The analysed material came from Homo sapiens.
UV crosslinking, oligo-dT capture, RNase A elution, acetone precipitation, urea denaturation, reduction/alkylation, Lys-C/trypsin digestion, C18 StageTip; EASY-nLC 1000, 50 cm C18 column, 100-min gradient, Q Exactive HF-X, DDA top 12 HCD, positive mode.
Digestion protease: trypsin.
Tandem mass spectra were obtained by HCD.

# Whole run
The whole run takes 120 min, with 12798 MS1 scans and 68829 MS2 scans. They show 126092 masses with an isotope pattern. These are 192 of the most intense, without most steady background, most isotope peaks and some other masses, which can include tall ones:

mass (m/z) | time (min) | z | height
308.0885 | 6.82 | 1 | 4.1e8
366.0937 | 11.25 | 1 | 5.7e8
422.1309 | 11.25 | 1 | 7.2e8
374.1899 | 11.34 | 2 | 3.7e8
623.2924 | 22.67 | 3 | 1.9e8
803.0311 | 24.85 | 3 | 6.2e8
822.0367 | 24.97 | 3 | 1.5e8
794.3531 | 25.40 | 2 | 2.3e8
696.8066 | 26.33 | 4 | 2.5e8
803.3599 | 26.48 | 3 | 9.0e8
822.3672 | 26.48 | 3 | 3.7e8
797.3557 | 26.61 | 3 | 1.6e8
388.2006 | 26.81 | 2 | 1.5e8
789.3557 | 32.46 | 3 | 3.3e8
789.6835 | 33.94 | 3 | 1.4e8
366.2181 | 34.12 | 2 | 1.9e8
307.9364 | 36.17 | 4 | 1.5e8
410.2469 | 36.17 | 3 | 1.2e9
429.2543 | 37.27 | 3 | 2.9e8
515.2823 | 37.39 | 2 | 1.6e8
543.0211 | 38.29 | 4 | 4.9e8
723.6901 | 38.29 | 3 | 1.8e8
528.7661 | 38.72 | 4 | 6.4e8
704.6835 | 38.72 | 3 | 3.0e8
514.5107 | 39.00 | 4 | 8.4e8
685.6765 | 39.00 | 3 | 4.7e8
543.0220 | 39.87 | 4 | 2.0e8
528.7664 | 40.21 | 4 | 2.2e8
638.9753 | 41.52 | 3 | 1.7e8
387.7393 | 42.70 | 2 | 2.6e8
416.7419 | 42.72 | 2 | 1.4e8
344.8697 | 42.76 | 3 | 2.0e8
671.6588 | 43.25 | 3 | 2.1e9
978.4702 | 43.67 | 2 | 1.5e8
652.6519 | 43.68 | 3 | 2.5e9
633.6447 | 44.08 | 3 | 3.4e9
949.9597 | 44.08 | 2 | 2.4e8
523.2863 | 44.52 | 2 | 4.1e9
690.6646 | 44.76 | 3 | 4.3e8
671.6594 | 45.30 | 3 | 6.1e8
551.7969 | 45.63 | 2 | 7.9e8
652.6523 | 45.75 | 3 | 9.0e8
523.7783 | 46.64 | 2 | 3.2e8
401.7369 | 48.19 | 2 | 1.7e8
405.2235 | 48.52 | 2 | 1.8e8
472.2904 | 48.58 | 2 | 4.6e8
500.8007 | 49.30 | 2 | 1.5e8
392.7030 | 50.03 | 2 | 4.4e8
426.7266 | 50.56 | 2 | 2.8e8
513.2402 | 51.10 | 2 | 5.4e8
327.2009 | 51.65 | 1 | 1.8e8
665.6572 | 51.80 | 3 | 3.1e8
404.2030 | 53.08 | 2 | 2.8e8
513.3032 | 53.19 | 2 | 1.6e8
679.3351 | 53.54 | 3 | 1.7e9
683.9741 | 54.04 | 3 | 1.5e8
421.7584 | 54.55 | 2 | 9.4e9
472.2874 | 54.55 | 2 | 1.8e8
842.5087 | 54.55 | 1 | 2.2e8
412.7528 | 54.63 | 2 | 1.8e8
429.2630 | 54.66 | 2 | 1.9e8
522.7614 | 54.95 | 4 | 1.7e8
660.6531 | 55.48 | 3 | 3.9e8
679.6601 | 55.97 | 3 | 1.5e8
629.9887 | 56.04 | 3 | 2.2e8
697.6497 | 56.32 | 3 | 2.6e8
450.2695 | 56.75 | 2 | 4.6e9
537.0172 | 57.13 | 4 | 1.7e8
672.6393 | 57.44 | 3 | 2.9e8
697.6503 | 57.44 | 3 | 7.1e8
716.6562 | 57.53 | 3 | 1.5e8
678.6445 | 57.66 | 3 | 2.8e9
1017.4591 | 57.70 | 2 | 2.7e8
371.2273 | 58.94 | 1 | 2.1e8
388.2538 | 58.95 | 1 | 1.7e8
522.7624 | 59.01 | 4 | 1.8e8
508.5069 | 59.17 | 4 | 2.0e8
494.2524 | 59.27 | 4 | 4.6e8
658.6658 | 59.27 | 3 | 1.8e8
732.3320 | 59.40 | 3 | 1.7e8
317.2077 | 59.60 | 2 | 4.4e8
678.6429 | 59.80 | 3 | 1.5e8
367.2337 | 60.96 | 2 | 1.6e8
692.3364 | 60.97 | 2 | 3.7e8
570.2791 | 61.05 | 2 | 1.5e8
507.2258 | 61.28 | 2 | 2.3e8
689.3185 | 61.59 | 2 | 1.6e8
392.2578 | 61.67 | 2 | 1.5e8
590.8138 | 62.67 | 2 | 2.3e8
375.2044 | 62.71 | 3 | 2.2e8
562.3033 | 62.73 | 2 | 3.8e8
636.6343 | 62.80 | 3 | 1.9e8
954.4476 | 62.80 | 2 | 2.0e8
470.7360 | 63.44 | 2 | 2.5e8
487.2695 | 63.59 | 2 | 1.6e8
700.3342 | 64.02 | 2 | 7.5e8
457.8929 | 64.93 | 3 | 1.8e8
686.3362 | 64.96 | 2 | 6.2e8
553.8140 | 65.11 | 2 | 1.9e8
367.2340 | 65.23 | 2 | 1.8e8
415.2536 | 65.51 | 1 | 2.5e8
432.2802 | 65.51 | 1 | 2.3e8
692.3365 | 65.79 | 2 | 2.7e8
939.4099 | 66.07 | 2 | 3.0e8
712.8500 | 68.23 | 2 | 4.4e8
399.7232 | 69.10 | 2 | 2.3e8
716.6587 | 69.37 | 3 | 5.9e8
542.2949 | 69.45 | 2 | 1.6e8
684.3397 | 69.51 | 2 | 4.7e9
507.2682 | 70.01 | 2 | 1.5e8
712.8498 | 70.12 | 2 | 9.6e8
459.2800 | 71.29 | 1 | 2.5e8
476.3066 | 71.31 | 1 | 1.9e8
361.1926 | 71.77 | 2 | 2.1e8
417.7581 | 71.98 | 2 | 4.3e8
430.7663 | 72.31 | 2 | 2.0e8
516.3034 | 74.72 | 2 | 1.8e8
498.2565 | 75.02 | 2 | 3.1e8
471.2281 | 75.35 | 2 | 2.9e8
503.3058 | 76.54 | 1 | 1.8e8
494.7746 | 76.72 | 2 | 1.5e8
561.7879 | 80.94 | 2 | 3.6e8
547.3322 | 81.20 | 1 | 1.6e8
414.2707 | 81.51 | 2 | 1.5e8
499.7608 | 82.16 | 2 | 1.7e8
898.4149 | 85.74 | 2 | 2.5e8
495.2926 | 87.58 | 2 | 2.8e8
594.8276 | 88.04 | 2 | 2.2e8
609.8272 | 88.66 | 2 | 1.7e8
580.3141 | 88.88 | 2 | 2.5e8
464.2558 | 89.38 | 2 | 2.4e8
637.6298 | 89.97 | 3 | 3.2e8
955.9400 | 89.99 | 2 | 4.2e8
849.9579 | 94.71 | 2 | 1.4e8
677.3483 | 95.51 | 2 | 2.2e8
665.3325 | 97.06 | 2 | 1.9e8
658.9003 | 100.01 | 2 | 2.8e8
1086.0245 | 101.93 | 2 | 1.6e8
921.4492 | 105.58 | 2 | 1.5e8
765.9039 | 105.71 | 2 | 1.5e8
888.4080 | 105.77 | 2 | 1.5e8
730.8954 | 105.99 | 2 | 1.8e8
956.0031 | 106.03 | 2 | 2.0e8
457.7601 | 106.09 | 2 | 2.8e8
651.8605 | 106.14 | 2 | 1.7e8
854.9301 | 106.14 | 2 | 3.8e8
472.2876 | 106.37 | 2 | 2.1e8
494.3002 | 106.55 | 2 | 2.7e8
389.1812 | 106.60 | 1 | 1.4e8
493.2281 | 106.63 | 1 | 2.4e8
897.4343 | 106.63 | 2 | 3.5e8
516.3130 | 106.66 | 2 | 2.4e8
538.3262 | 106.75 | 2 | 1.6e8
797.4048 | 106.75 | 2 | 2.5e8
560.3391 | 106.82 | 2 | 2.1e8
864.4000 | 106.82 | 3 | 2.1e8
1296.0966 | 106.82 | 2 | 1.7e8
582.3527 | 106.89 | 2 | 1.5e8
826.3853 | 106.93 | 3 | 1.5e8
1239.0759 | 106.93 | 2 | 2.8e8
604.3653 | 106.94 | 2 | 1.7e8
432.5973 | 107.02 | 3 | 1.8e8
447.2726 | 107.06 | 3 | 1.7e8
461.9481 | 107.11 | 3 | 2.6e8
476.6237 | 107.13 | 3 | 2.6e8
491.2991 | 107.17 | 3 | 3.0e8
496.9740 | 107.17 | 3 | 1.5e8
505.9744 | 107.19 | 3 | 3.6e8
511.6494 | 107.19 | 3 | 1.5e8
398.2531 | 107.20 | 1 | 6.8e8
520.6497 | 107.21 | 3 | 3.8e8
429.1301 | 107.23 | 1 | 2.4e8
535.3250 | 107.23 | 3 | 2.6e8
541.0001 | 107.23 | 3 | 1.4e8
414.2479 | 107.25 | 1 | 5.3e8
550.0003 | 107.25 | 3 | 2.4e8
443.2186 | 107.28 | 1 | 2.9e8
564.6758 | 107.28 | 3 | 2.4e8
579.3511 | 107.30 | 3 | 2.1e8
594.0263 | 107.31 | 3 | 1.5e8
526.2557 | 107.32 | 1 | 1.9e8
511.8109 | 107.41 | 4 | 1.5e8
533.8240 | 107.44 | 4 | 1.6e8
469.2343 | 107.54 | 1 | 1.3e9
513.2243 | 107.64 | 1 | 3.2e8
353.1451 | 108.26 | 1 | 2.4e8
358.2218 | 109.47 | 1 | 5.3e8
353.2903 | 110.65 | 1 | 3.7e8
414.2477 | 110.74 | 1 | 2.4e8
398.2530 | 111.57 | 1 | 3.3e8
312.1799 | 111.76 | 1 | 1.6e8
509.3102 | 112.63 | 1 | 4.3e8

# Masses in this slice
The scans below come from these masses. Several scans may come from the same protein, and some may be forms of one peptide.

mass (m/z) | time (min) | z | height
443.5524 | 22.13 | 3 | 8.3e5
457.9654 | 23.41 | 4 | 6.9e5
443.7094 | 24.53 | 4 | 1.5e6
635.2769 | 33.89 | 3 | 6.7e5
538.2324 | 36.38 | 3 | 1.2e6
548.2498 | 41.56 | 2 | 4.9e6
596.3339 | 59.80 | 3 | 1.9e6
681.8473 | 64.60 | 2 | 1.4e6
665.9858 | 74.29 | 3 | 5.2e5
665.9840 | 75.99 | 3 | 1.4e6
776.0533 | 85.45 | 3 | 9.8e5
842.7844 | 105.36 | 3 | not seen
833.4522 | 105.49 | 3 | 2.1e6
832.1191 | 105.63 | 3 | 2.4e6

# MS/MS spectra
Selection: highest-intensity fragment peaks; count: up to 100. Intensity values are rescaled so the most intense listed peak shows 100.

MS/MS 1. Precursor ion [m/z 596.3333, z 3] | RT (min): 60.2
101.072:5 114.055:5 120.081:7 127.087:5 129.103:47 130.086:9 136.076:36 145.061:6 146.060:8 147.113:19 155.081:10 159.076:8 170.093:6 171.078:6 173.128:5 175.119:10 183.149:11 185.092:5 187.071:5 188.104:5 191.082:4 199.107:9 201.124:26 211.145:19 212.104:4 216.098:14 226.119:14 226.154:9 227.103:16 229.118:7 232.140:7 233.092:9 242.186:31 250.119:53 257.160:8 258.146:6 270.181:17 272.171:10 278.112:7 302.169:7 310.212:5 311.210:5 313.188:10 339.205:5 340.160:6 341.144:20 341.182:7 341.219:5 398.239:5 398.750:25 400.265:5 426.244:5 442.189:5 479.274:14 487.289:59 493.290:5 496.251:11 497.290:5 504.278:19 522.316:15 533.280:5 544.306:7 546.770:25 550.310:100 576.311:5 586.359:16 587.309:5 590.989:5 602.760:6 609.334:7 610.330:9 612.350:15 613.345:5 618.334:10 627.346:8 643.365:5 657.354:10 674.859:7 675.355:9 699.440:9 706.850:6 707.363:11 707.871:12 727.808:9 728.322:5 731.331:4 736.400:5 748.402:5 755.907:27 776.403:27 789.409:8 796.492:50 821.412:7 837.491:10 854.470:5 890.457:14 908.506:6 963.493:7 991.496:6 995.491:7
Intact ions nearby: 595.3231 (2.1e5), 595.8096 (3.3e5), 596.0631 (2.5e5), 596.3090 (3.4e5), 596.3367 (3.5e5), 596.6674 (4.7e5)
Peak labels: y1 +K (147.113); y5 (487.289); y6 +V (586.359); y7 +L (699.440); y8 +P (796.492); y8++ (398.750); b4 (479.274); b5 +A (550.310); b7 +PE (776.403); b8 +N (890.457); b9 +T (991.496); b9++ (496.251); y1-H2O (129.103); y1-NH3 (130.086); y7-H2O++ (341.219); y10-H2O++ (497.290); y12-H2O++ (610.330); b5-NH3 (533.280); a5 (522.316); internal PLV (310.212); internal PEN (341.144); internal VPSG (341.182)
Sequence: (cam)-RPPAAPENTPLVPSGVK
Probability: 65%
Other candidates: none
Source protein: Protein PRRC2A (PRRC2A, P48634), if the peptide is right

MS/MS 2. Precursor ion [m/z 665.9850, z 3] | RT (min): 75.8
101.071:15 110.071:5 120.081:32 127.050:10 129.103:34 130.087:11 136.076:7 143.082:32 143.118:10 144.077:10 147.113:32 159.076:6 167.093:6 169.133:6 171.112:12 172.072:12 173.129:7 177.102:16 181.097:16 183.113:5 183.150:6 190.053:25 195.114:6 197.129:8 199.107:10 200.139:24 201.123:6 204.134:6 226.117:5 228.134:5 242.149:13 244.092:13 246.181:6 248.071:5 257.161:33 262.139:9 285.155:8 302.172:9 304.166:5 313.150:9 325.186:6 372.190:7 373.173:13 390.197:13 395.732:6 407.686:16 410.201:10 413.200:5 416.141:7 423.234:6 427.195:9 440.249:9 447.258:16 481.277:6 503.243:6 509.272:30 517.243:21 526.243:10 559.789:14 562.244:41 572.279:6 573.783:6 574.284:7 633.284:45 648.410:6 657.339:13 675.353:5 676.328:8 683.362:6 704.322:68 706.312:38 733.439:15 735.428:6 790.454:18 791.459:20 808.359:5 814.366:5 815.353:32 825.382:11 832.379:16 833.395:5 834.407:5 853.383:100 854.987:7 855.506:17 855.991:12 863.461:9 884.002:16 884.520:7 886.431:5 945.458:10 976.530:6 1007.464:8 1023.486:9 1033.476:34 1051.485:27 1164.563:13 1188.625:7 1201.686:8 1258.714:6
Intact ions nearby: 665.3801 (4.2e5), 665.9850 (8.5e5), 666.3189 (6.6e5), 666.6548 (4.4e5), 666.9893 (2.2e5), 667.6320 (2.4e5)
Peak labels: y1 +K (147.113); y2 +D (262.139); y3 +Q (390.197); y5 +GD (562.244); y6 +A (633.284); y7 +A (704.322); y8 +Q (832.379); y9 +L (945.458); y11++ +PT (572.279); b5 (706.312); b6 +F (853.383); b6++ (427.195); b8 +PT (1051.485); b8++ (526.243); b9 +L (1164.563); y1-H2O (129.103); y1-NH3 (130.087); y3-H2O (372.190); y3-NH3 (373.173); y8-H2O (814.366); y8-NH3 (815.353); y8-H2O++ (407.686); b8-H2O (1033.476); b8-H2O++ (517.243); b9-H2O++ (573.783); a6 (825.382); a8 (1023.486); internal AA (143.082); internal PT-CO (171.112); internal PT-H2O (181.097); internal PT (199.107); internal LQ (242.149); internal DQ (244.092); internal GDQD (416.141); internal PTLQ (440.249); imm(Q) (101.071); imm(F) (120.081); b9-H2O++ iso1 (574.284)
Sequence: FSRE(cam)EFPTLQAAGDQDK
Probability: 30%
Other candidates: FSREE(cam)FPTLQAAGDQDK [30%]; (cam)-FSREEFPTLQAAGDQDK [10%]
Source protein: Protein PRRC2A (PRRC2A, P48634), if the peptide is right

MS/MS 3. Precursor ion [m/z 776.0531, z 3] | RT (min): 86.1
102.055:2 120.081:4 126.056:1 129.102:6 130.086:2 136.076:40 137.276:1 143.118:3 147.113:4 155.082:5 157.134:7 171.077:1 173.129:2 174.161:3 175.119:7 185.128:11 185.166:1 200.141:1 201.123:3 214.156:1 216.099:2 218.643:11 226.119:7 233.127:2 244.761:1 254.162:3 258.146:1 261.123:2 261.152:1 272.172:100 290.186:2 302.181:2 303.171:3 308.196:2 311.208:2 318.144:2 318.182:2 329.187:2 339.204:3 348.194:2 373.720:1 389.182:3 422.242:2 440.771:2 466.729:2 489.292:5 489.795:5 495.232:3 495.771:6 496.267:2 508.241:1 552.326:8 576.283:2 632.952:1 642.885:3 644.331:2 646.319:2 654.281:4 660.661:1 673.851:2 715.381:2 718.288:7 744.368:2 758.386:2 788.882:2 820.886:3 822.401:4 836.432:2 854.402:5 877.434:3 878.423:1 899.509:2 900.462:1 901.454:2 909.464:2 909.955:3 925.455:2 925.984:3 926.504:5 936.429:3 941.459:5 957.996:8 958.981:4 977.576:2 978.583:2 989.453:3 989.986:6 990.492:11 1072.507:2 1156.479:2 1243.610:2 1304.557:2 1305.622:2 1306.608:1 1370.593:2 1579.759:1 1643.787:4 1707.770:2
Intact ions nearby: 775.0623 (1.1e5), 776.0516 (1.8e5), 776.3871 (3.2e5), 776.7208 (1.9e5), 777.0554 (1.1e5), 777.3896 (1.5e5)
Peak labels: y1 +R (175.119); y2 +P (272.172); y8 (989.453); y8++ (495.232); y14++ (820.886); y15++ +L (877.434); y17++ +GA (941.459); y18++ +P (989.986); b2 +AL (185.128); b3 +Y (348.194); b9 (899.509); y2-H2O (254.162); y8-CH4SO (925.455); y17-CH4SO++ (909.464); a2 (157.134); internal PG (155.082); internal PGA (226.119); internal YP-CO (233.127); internal YP (261.123); internal YPG (318.144); internal PGAL (339.204); internal YPGA (389.182); internal PGALGR (552.326); internal PPM(ox)NFD (718.288); imm(F) (120.081); imm(Y) (136.076); y18++ iso1 (990.492)
Sequence: ALYPGALGRPPPM(ox)PPM(ox)NFDPR
Probability: 40%
Other candidates: none
Source protein: Protein PRRC2A (PRRC2A, P48634), if the peptide is right

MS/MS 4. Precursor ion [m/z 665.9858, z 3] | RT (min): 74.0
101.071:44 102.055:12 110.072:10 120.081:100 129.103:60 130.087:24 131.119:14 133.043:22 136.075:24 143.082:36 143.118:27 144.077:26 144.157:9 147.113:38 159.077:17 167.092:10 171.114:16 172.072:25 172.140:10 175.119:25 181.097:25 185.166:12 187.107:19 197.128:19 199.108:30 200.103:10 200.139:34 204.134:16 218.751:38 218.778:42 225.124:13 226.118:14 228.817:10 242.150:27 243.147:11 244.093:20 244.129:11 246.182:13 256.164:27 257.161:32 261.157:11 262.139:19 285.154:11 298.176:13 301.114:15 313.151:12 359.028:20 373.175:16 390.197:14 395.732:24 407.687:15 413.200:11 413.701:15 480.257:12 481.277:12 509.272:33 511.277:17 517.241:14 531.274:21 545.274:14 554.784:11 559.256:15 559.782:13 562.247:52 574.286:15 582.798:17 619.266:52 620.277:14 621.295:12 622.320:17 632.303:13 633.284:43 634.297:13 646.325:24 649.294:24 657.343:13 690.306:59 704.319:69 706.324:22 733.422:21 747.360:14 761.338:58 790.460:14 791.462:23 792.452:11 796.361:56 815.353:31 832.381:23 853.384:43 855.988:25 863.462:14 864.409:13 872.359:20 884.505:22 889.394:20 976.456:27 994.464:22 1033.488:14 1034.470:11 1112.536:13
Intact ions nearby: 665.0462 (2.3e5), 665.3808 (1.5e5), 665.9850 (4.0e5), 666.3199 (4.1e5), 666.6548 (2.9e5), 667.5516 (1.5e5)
Peak labels: y1 +K (147.113); y2 +D (262.139); y3 +Q (390.197); y4 +D(cam) (562.247); y5 +G (619.266); y6 +A (690.306); y7 +A (761.338); y8 +Q (889.394); b5 (649.294); b6 +F (796.361); b8 +PT (994.464); y1-H2O (129.103); y1-NH3 (130.087); y2-H2O (244.129); y3-NH3 (373.175); b8-H2O (976.456); b9-H2O++ (545.274); a5 (621.295); internal AAG (200.103); internal AGD(cam) (301.114); imm(Q) (101.071); imm(E) (102.055); imm(F) (120.081)
Sequence: FSREEFPTLQAAGD(cam)QDK
Probability: 60%
Other candidates: none
Source protein: Protein PRRC2A (PRRC2A, P48634), if the peptide is right

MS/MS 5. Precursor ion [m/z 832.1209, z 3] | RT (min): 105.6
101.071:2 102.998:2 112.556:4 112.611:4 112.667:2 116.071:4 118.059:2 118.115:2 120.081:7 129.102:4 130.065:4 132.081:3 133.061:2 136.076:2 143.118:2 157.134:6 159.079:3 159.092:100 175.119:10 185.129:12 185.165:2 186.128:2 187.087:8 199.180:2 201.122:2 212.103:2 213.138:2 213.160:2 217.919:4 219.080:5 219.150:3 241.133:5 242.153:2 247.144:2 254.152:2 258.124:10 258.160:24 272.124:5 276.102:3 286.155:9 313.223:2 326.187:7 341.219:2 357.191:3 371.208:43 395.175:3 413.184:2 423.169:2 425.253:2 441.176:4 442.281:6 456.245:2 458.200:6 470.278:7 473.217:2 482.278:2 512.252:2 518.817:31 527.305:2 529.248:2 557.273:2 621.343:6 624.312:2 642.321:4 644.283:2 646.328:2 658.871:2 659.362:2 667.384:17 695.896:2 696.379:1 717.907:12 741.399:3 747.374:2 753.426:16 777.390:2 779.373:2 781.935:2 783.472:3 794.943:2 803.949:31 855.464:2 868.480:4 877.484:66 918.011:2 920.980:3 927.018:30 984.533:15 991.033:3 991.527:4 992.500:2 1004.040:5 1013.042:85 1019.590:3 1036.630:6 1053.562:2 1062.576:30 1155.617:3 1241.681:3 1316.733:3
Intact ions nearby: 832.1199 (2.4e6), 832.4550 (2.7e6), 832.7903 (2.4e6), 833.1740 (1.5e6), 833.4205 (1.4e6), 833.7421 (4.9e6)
Peak labels: y1 +R (175.119); y7 (783.472); y9 +PR (1036.630); y9++ (518.817); y12++ +PAE (667.384); y13++ +T (717.907); y14++ +A (753.426); y15++ +T (803.949); y16++ +F (877.484); y17++ +V (927.018); y18++ +D (984.533); y19++ +G (1013.042); y20++ +V (1062.576); y21++ +W (1155.617); b2 +LA (185.129); b3 +W (371.208); b4 +V (470.278); b6 +GD (642.321); b7 +V (741.399); y12-NH3 (1316.733); y12-NH3++ (658.871); y15-H2O++ (794.943); y16-H2O++ (868.480); y17-H2O++ (918.011); y19-H2O++ (1004.040); y20-H2O++ (1053.562); b6-H2O (624.312); a2 (157.134); a4 (442.281); internal VF-CO (219.150); internal VF (247.144); internal AW (258.124); internal WV-CO (258.160); internal VGD (272.124); internal WV (286.155); internal AWV (357.191); internal WVGD (458.200); imm(F) (120.081); imm(W) (159.092)
Sequence: LAWVGDVFTATPAEPRPLTSPLR
Probability: 99%
Other candidates: none
Source protein: Protein PRRC2A (PRRC2A, P48634)

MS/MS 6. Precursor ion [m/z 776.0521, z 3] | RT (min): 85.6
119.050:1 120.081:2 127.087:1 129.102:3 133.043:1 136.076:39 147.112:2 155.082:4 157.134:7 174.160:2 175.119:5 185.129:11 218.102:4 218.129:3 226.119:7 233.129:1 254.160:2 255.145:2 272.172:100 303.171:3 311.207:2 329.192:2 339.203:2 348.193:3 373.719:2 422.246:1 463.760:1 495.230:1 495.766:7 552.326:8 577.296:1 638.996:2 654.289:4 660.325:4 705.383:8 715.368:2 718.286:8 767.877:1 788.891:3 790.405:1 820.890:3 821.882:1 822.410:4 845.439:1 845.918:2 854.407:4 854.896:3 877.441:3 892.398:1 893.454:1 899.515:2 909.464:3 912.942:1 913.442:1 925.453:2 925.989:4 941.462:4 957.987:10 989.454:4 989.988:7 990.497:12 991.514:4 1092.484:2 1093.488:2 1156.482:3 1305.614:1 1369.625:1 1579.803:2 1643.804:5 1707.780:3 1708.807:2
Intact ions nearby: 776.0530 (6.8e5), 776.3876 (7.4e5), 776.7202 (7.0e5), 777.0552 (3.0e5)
Peak labels: y1 +R (175.119); y2 +P (272.172); y7 (892.398); y8 +P (989.454); y8++ (495.230); y14++ (820.890); y15++ +L (877.441); y16++ +A (912.942); y17++ +G (941.462); y18++ +P (989.988); y18+++ (660.325); b2 +AL (185.129); b3 +Y (348.193); b9 (899.515); y2-H2O (254.160); y2-NH3 (255.145); y8-CH4SO (925.453); y14-CH4SO++ (788.891); y17-CH4SO++ (909.464); y18-CH4SO++ (957.987); a2 (157.134); internal PG-CO (127.087); internal PG (155.082); internal PGA (226.119); internal PGAL (339.203); internal PGALGR (552.326); internal PPM(ox)NFD (718.286); imm(F) (120.081); imm(Y) (136.076); y16++ iso1 (913.442); y18++ iso1 (990.497)
Sequence: ALYPGALGRPPPM(ox)PPM(ox)NFDPR
Probability: 99%
Other candidates: none
Source protein: Protein PRRC2A (PRRC2A, P48634)

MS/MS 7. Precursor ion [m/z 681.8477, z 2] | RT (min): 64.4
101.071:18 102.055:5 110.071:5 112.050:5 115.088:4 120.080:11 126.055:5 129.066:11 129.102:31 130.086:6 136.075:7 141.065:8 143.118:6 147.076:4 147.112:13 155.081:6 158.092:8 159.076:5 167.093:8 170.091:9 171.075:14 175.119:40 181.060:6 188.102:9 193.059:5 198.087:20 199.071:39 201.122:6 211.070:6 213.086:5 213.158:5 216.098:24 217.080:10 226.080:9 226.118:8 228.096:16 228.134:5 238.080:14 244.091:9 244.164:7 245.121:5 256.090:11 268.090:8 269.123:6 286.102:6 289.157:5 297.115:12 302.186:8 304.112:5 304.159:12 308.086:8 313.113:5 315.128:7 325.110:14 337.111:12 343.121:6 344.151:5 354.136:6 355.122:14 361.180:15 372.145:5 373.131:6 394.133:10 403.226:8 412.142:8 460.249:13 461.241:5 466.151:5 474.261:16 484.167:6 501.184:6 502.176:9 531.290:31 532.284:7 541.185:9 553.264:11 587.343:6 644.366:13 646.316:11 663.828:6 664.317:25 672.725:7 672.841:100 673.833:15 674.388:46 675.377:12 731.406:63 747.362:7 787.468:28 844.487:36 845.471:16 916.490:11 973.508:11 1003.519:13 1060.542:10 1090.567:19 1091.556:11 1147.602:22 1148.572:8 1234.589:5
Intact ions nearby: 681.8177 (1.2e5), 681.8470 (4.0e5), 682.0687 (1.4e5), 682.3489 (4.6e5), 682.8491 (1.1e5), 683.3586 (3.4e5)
Peak labels: y1 +R (175.119); y2 +E(cam) (361.180); y3 +V (460.249); y4 +A (531.290); y5 +L (644.366); y6 +S (731.406); y7 +I (844.487); y10 +SSE (1147.602); b2 +QS (216.098); y1-NH3 (158.092); y2-NH3 (344.151); b2-H2O (198.087); b2-NH3 (199.071); b3-NH3 (286.102); b4-H2O (372.145); b4-NH3 (373.131); b5-NH3 (502.176); a1 (101.071); a2 (188.102); p-H2O++ (672.841); internal SSE (304.112); imm(E) (102.055)
Sequence: QSSSEISLAVE(cam)R
Probability: 75%
Other candidates: none
Source protein: Protein PRRC2A (PRRC2A, P48634), if the peptide is right

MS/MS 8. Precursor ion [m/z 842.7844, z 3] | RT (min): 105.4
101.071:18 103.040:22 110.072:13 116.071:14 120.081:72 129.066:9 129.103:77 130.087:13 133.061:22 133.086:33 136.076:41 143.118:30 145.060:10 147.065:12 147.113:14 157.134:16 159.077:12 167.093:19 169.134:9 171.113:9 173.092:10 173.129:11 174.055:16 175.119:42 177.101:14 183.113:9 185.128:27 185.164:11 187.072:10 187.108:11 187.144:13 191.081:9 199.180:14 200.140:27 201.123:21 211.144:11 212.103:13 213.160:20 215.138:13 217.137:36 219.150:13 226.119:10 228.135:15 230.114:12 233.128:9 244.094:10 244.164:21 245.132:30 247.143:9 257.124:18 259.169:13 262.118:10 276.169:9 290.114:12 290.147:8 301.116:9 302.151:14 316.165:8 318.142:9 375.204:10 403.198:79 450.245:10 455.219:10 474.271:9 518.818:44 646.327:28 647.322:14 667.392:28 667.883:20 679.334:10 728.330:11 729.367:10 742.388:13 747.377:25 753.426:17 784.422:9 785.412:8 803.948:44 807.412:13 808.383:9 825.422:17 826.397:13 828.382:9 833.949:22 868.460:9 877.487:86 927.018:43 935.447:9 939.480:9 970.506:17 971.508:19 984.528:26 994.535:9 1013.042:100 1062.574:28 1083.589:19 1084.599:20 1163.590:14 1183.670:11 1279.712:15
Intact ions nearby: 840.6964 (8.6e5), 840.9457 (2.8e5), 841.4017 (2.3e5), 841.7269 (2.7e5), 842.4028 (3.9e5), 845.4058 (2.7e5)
Against scan 5, the neutral mass is about 31.99 Da heavier. Recurring here: that scan's y12++, y14++, y15++, y16++, y17++, y18++, y19++ and y20++. Moved by the same mass: that scan's b3 to 403.198.
Peak labels: y1 +R (175.119); y9++ (518.818); y12++ +PAE (667.392); y14++ +AT (753.426); y15++ +T (803.948); y16++ +F (877.487); y17++ +V (927.018); y18++ +D (984.528); y19++ +G (1013.042); y20++ +V (1062.574); b2 +LA (185.128); b3 +W(diox) (403.198); y4-NH3++ (228.135); a2 (157.134); a3 (375.204); imm(F) (120.081)
Sequence: LAW(diox)VGDVFTATPAEPRPLTSPLR
Probability: 90%
Other candidates: none
Source protein: Protein PRRC2A (PRRC2A, P48634)

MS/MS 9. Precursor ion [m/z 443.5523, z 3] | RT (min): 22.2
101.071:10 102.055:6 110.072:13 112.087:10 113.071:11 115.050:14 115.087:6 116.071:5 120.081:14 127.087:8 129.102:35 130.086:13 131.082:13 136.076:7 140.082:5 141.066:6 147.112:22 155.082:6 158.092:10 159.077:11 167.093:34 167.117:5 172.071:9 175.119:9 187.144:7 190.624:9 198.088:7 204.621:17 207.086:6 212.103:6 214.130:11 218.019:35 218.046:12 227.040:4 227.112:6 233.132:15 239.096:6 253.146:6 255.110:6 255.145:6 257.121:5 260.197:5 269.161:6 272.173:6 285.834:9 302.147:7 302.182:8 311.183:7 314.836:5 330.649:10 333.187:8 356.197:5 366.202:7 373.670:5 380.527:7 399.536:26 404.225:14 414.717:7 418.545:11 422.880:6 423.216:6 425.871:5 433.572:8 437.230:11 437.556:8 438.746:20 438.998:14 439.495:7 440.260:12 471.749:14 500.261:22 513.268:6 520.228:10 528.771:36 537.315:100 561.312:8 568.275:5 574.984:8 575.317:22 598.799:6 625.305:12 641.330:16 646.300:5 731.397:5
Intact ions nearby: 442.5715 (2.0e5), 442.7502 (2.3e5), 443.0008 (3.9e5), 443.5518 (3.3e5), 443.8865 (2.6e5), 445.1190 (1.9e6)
Peak labels: y1 +R (175.119); y2 +P (272.173); y4 +PA (440.260); y5 +P (537.315); y5++ (269.161); y6 +H(cam) (731.397); y6++ (366.202); y8++ +PN (471.749); y9++ +G (500.261); y10++ +G (528.771); b2 +GG (115.050); b3 +G (172.071); y1-NH3 (158.092); y2-NH3 (255.145); y12-H2O++ (598.799); b4-H2O (255.110); p-H2O+++ (437.556); internal GGP (212.103); imm(H) (110.072); imm(R-NH3) (112.087)
Sequence: GGGTGGPNH(cam)PPAPR
Probability: 90%
Other candidates: none
Source protein: Protein PRRC2A (PRRC2A, P48634)

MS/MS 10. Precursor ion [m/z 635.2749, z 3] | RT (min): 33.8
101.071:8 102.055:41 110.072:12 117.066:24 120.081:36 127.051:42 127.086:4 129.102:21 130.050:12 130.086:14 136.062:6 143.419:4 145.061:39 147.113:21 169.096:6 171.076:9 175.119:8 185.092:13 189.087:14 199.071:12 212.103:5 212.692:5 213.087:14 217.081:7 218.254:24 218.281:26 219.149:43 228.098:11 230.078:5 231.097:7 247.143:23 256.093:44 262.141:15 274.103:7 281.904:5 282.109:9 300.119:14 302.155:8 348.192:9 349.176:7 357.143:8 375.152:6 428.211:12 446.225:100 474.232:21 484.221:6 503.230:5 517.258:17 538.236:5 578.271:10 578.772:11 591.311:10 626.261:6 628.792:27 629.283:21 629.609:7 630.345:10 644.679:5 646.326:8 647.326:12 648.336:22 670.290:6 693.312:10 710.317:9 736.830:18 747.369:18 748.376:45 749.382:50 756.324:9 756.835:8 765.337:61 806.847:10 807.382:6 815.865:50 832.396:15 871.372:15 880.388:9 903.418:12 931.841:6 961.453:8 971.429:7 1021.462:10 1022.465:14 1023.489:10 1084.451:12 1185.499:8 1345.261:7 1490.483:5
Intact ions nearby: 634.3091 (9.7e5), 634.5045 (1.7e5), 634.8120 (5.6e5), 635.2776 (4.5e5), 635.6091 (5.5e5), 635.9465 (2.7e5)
Peak labels: y1 +K (147.113); y2 +D (262.141); y3 +S (349.176); y4 +P (446.225); y5 +A (517.258); y6 +L (630.345); y8 +SD (832.396); y9 +E (961.453); y10++ +H(cam) (578.271); y11++ +T (628.792); y12++ +E (693.312); y13++ +S (736.830); y14++ +G (765.337); y15++ +T (815.865); y16++ +E (880.388); b2 +GS (145.061); b3 +E (274.103); b4 +T (375.152); y1-H2O (129.102); y1-NH3 (130.086); y4-H2O (428.211); y14-H2O++ (756.324); y14-NH3++ (756.835); y15-H2O++ (806.847); y16-H2O++ (871.372); b2-H2O (127.051); b3-H2O (256.093); b4-H2O (357.143); a2 (117.066); p-H2O+++ (629.283); p-NH3+++ (629.609); internal AP (169.096); internal PS (185.092); internal SE-CO (189.087); internal SE-H2O (199.071); internal ET-H2O (213.087); internal SE (217.081); internal ET (231.097); internal PSD-H2O (282.109); internal PSD (300.119); imm(E) (102.055); imm(H) (110.072); y10++ iso1 (578.772)
Sequence: GSETGSETH(cam)ESDLAPSDK
Probability: 85%
Other candidates: none
Source protein: Protein PRRC2A (PRRC2A, P48634)

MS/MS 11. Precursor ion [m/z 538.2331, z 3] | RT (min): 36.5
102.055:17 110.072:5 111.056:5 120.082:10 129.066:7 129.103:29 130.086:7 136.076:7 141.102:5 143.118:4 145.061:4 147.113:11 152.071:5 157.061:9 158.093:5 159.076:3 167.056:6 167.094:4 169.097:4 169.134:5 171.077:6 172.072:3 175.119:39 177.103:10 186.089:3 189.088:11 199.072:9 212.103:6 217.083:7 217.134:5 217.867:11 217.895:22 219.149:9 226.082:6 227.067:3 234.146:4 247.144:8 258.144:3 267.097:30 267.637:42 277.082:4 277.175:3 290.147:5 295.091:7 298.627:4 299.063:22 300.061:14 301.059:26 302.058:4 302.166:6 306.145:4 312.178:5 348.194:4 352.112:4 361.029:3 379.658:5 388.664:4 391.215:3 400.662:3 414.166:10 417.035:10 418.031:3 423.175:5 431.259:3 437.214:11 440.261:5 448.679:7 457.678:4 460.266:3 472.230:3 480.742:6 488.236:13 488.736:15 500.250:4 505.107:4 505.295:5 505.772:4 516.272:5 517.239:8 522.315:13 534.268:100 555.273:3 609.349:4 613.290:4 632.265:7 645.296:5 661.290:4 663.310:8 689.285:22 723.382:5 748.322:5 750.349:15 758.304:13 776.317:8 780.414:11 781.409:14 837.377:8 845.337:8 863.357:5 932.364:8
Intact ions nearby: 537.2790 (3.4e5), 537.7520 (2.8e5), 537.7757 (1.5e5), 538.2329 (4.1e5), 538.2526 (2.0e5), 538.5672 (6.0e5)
Peak labels: y1 +R (175.119); y2 +D (290.147); y3 +F (437.214); y4 +P (534.268); y4++ (267.637); y5 +E (663.310); y6 +S (750.349); y7 +S (837.377); b6 (632.265); b7 +G (689.285); b8 +S (776.317); b8++ (388.664); b9 +S (863.357); y1-NH3 (158.093); y4-NH3 (517.239); y5-H2O (645.296); b8-H2O (758.304); b8-H2O++ (379.658); b9-H2O (845.337); b9-H2O++ (423.175); b10-H2O (932.364); a1 (102.055); a7 (661.290); a8 (748.322); imm(F) (120.082)
Sequence: ERSDSGGSSSEPFDR
Probability: 99%
Other candidates: none
Source protein: Protein PRRC2A (PRRC2A, P48634)

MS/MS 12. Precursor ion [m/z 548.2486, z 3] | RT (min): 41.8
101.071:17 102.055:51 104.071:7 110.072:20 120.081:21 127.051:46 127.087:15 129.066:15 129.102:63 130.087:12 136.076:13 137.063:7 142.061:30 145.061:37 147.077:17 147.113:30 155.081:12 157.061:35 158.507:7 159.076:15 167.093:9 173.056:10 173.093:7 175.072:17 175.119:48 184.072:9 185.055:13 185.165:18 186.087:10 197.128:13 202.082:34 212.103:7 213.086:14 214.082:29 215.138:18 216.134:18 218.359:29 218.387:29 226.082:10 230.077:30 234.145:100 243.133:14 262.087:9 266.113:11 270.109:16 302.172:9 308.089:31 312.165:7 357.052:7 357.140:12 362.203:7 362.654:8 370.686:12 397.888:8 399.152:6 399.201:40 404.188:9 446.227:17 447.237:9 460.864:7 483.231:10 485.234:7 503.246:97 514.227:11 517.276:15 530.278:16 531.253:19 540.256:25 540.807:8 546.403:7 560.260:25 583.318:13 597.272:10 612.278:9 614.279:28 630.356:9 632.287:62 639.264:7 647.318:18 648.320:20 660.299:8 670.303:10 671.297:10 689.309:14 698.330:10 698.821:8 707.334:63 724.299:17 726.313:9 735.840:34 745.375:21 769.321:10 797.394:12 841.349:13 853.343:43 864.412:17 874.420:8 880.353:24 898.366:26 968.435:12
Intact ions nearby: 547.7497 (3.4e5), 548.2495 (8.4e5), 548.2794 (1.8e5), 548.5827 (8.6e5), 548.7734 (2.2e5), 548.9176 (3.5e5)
Peak labels: y1 +K (147.113); y2 +S (234.145); y4 +PD (446.227); y5 +G (503.246); y6 +E (632.287); y7 +L (745.375); y8 +E (874.420); y14++ (707.334); y15++ +G (735.840); b1 +(cam)-D (173.056); b2 +G (230.077); b8 (769.321); b9 +E (898.366); y1-H2O (129.102); y1-NH3 (130.087); y2-H2O (216.134); y5-H2O (485.234); y6-H2O (614.279); y14-H2O++ (698.330); y14-NH3++ (698.821); b9-H2O (880.353); a1 (145.061); a2 (202.082); internal GPD (270.109); internal GPDS (357.140); internal GPDE (399.152); imm(E) (102.055)
Sequence: (cam)-DGGGRGPDELEGPDSK
Probability: 45%
Other candidates: DGGGRGPD(cam)ELEGPDSK [15%]; D(cam)GGGRGPDELEGPDSK [15%]
Source protein: Protein PRRC2A (PRRC2A, P48634), if the peptide is right

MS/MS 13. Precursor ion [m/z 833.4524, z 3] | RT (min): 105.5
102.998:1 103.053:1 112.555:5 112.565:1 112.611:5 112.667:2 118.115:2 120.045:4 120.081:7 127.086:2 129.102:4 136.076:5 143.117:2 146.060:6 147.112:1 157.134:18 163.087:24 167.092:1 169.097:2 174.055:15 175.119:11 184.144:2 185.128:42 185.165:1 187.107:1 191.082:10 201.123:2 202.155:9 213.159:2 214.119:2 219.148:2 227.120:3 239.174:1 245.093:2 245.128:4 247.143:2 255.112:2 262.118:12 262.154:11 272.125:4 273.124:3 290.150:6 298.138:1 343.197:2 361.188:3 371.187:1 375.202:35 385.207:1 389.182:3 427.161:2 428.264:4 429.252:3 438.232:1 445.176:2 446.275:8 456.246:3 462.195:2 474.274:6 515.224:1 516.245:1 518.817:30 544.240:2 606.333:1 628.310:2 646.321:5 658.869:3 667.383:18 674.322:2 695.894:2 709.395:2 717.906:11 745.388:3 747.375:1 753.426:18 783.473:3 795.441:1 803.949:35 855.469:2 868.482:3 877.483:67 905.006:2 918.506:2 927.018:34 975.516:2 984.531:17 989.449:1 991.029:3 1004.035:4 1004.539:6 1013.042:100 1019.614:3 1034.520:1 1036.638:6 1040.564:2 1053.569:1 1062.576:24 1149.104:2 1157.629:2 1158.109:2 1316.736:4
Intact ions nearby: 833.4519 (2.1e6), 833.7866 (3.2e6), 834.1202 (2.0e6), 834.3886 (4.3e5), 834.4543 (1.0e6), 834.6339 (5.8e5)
Relative to scan 5, this peptide measures about 3.99 Da heavier. Shared peaks include scan 5's y13++, y14++, y15++, y16++, y17++, y18++, y19++ and y20++. Moved by the same mass: scan 5's b3 to 375.202, b4 to 474.274, b6 to 646.321, b7 to 745.388.
Peak labels: y1 +R (175.119); y7 (783.473); y9++ +PR (518.817); y12++ +PAE (667.383); y13++ +T (717.906); y14++ +A (753.426); y15++ +T (803.949); y16++ +F (877.483); y17++ +V (927.018); y18++ +D (984.531); y19++ +G (1013.042); y20++ +V (1062.576); b2 +LA (185.128); b3 +W(kyn) (375.202); b4 +V (474.274); b6 +GD (646.321); b7 +V (745.388); y12-NH3 (1316.736); y12-NH3++ (658.869); y13-NH3++ (709.395); y15-NH3++ (795.441); y16-H2O++ (868.482); y17-NH3++ (918.506); y19-H2O++ (1004.035); y20-H2O++ (1053.569); y21-NH3++ (1149.104); b6-H2O (628.310); a2 (157.134); a4 (446.275); internal PA (169.097); internal VF-CO (219.148); internal VF (247.143); internal AW(kyn) (262.118); internal W(kyn)V-CO (262.154); internal VGD (272.125); internal W(kyn)V (290.150); internal PAE (298.138); internal AW(kyn)V (361.188); internal W(kyn)VGD (462.195); imm(F) (120.081); y19-H2O++ iso1 (1004.539)
Sequence: LAW(kyn)VGDVFTATPAEPRPLTSPLR
Probability: 90%
Other candidates: none
Source protein: Protein PRRC2A (PRRC2A, P48634)

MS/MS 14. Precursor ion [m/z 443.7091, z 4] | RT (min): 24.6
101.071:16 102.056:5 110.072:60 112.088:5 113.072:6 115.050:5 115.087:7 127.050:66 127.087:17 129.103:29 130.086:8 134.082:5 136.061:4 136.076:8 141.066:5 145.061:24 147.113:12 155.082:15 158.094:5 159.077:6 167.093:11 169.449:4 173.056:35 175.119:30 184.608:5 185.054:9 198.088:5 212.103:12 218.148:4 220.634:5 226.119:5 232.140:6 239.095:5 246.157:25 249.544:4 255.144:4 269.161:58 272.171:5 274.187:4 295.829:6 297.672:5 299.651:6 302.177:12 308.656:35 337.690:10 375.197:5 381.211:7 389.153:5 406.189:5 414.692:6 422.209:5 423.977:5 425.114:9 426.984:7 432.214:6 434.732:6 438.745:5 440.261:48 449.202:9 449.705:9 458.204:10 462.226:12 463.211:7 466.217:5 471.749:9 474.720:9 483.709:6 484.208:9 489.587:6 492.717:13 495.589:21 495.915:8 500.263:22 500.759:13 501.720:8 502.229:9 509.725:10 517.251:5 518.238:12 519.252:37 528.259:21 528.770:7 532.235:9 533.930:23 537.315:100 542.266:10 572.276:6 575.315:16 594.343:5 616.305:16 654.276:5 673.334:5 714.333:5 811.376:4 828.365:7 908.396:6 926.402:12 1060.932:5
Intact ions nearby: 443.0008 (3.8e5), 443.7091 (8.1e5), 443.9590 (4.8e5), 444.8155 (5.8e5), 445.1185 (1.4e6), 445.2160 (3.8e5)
Compared with scan 9, this peptide measures about 443.17 Da heavier. Shared peaks include that scan's y1, y2, y4, y5 and y5++.
Peak labels: y1 +R (175.119); y2 +P (272.171); y4 +PA (440.261); y4++ (220.634); y5 +P (537.315); y5++ (269.161); y6++ +H (337.690); y8+++ +PN (295.829); y9++ +G (471.749); y10++ +G (500.263); y16+++ (495.589); y17+++ +D (533.930); y18+++ +D (572.276); b2 +GD (173.056); b12++ (492.717); y1-NH3 (158.094); y2-NH3 (255.144); y11-NH3++ (542.266); b12-H2O++ (483.709); a2 (145.061); internal GG (115.050); internal GP-CO (127.087); internal GT-H2O (141.066); internal GP (155.082); internal GT (159.077); internal PN (212.103); imm(H) (110.072); imm(R-NH3) (112.088)
Sequence: GDDGRGGGTGGPNHPPAPR
Probability: 99%
Other candidates: none
Source protein: Protein PRRC2A (PRRC2A, P48634)

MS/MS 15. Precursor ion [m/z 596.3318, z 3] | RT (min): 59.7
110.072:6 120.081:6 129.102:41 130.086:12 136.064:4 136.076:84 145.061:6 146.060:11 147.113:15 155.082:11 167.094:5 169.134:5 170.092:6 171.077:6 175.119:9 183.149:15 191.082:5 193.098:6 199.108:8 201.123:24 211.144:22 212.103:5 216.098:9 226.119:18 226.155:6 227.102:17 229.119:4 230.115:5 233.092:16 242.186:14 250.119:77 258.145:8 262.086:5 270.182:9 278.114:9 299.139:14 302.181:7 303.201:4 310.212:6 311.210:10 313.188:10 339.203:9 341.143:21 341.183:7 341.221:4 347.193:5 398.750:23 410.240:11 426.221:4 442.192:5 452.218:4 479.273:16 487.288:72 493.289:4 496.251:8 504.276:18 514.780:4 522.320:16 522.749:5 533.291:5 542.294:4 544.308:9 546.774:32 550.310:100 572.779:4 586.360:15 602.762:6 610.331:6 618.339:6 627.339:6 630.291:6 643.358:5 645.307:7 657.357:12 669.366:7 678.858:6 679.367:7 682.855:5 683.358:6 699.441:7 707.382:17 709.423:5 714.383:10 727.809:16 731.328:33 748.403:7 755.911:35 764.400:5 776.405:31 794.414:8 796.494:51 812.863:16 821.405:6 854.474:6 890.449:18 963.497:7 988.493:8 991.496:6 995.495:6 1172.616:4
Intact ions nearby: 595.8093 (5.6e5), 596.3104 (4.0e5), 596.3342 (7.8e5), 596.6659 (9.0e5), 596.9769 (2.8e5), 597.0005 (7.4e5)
Peak labels: y1 +K (147.113); y3 +GV (303.201); y5 +PS (487.288); y6 +V (586.360); y7 +L (699.441); y8 +P (796.494); y8++ (398.750); b4 (479.273); b5 +A (550.310); b7 +PE (776.405); b8 +N (890.449); b9 +T (991.496); b9++ (496.251); y1-H2O (129.102); y1-NH3 (130.086); y7-H2O++ (341.221); a9 (963.497); internal PLV (310.212); internal PEN (341.143); internal VPSG (341.183); internal PENT (442.192)
Sequence: (cam)-RPPAAPENTPLVPSGVK
Probability: 65%
Other candidates: none
Source protein: Protein PRRC2A (PRRC2A, P48634), if the peptide is right

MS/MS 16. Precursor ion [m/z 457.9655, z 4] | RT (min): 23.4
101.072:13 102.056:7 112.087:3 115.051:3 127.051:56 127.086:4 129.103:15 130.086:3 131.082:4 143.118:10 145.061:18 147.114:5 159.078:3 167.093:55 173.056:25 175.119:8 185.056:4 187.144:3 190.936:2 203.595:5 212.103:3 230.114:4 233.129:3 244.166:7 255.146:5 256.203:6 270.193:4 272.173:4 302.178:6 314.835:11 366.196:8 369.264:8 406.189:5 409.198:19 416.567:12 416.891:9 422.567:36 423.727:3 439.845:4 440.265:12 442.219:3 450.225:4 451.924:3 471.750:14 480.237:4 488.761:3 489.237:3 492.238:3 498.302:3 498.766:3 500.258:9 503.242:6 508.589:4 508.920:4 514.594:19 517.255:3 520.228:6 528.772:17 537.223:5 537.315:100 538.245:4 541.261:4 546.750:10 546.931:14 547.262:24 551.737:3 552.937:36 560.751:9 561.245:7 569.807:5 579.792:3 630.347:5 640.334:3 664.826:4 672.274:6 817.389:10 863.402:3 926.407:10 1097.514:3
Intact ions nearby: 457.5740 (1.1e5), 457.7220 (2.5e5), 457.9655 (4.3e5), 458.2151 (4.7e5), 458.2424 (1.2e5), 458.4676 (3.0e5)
Compared with scan 14, the neutral mass is about 57.03 Da heavier. Shared peaks include that scan's b2, y1, y2, y4 and y5. Shifted by that mass, divided by the ion's charge: that scan's y6++ to 366.196, y8+++ to 314.835, y9++ to 500.258, y10++ to 528.772, y16+++ to 514.594.
Peak labels: y1 +R (175.119); y2 +P (272.173); y4 +PA (440.265); y5 +P (537.315); y6++ +H(cam) (366.196); y8++ +PN (471.750); y8+++ (314.835); y9++ +G (500.258); y10++ +G (528.772); y14++ (664.826); y16+++ +GR (514.594); y17+++ +D (552.937); b2 +GD (173.056); b8 (672.274); y2-NH3 (255.146); a2 (145.061); internal GGP (212.103); imm(R-NH3) (112.087)
Sequence: GDDGRGGGTGGPNH(cam)PPAPR
Probability: 90%
Other candidates: none
Source protein: Protein PRRC2A (PRRC2A, P48634)

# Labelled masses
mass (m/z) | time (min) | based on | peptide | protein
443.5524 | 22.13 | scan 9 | GGGTGGPNH(cam)PPAPR | PRRC2A
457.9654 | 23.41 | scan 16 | GDDGRGGGTGGPNH(cam)PPAPR | PRRC2A
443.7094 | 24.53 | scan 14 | GDDGRGGGTGGPNHPPAPR | PRRC2A
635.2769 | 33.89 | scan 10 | GSETGSETH(cam)ESDLAPSDK | PRRC2A
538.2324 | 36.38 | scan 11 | ERSDSGGSSSEPFDR | PRRC2A
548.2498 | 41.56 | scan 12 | (cam)-DGGGRGPDELEGPDSK (only a guess) | PRRC2A, if the peptide is right
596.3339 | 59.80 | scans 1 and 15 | (cam)-RPPAAPENTPLVPSGVK (uncertain) | PRRC2A, if the peptide is right
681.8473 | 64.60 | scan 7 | QSSSEISLAVE(cam)R (uncertain) | PRRC2A, if the peptide is right
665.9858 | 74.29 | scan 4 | FSREEFPTLQAAGD(cam)QDK (uncertain) | PRRC2A, if the peptide is right
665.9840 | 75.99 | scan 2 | FSRE(cam)EFPTLQAAGDQDK (only a guess) | PRRC2A, if the peptide is right
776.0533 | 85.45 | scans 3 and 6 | ALYPGALGRPPPM(ox)PPM(ox)NFDPR | PRRC2A
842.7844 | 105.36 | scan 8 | LAW(diox)VGDVFTATPAEPRPLTSPLR | PRRC2A
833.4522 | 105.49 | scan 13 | LAW(kyn)VGDVFTATPAEPRPLTSPLR | PRRC2A
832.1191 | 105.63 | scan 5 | LAWVGDVFTATPAEPRPLTSPLR | PRRC2A

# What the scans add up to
- Scans 5, 6, 8, 9, 10, 11, 13, 14 and 16: 6 peptides of Protein PRRC2A (PRRC2A, P48634). These scans cover residues 702-722, 757-771, 789-811, 1062-1080 and 1105-1122 of its 2157 residues. Scans 1, 2, 3, 4, 7, 12 and 15 may belong here too.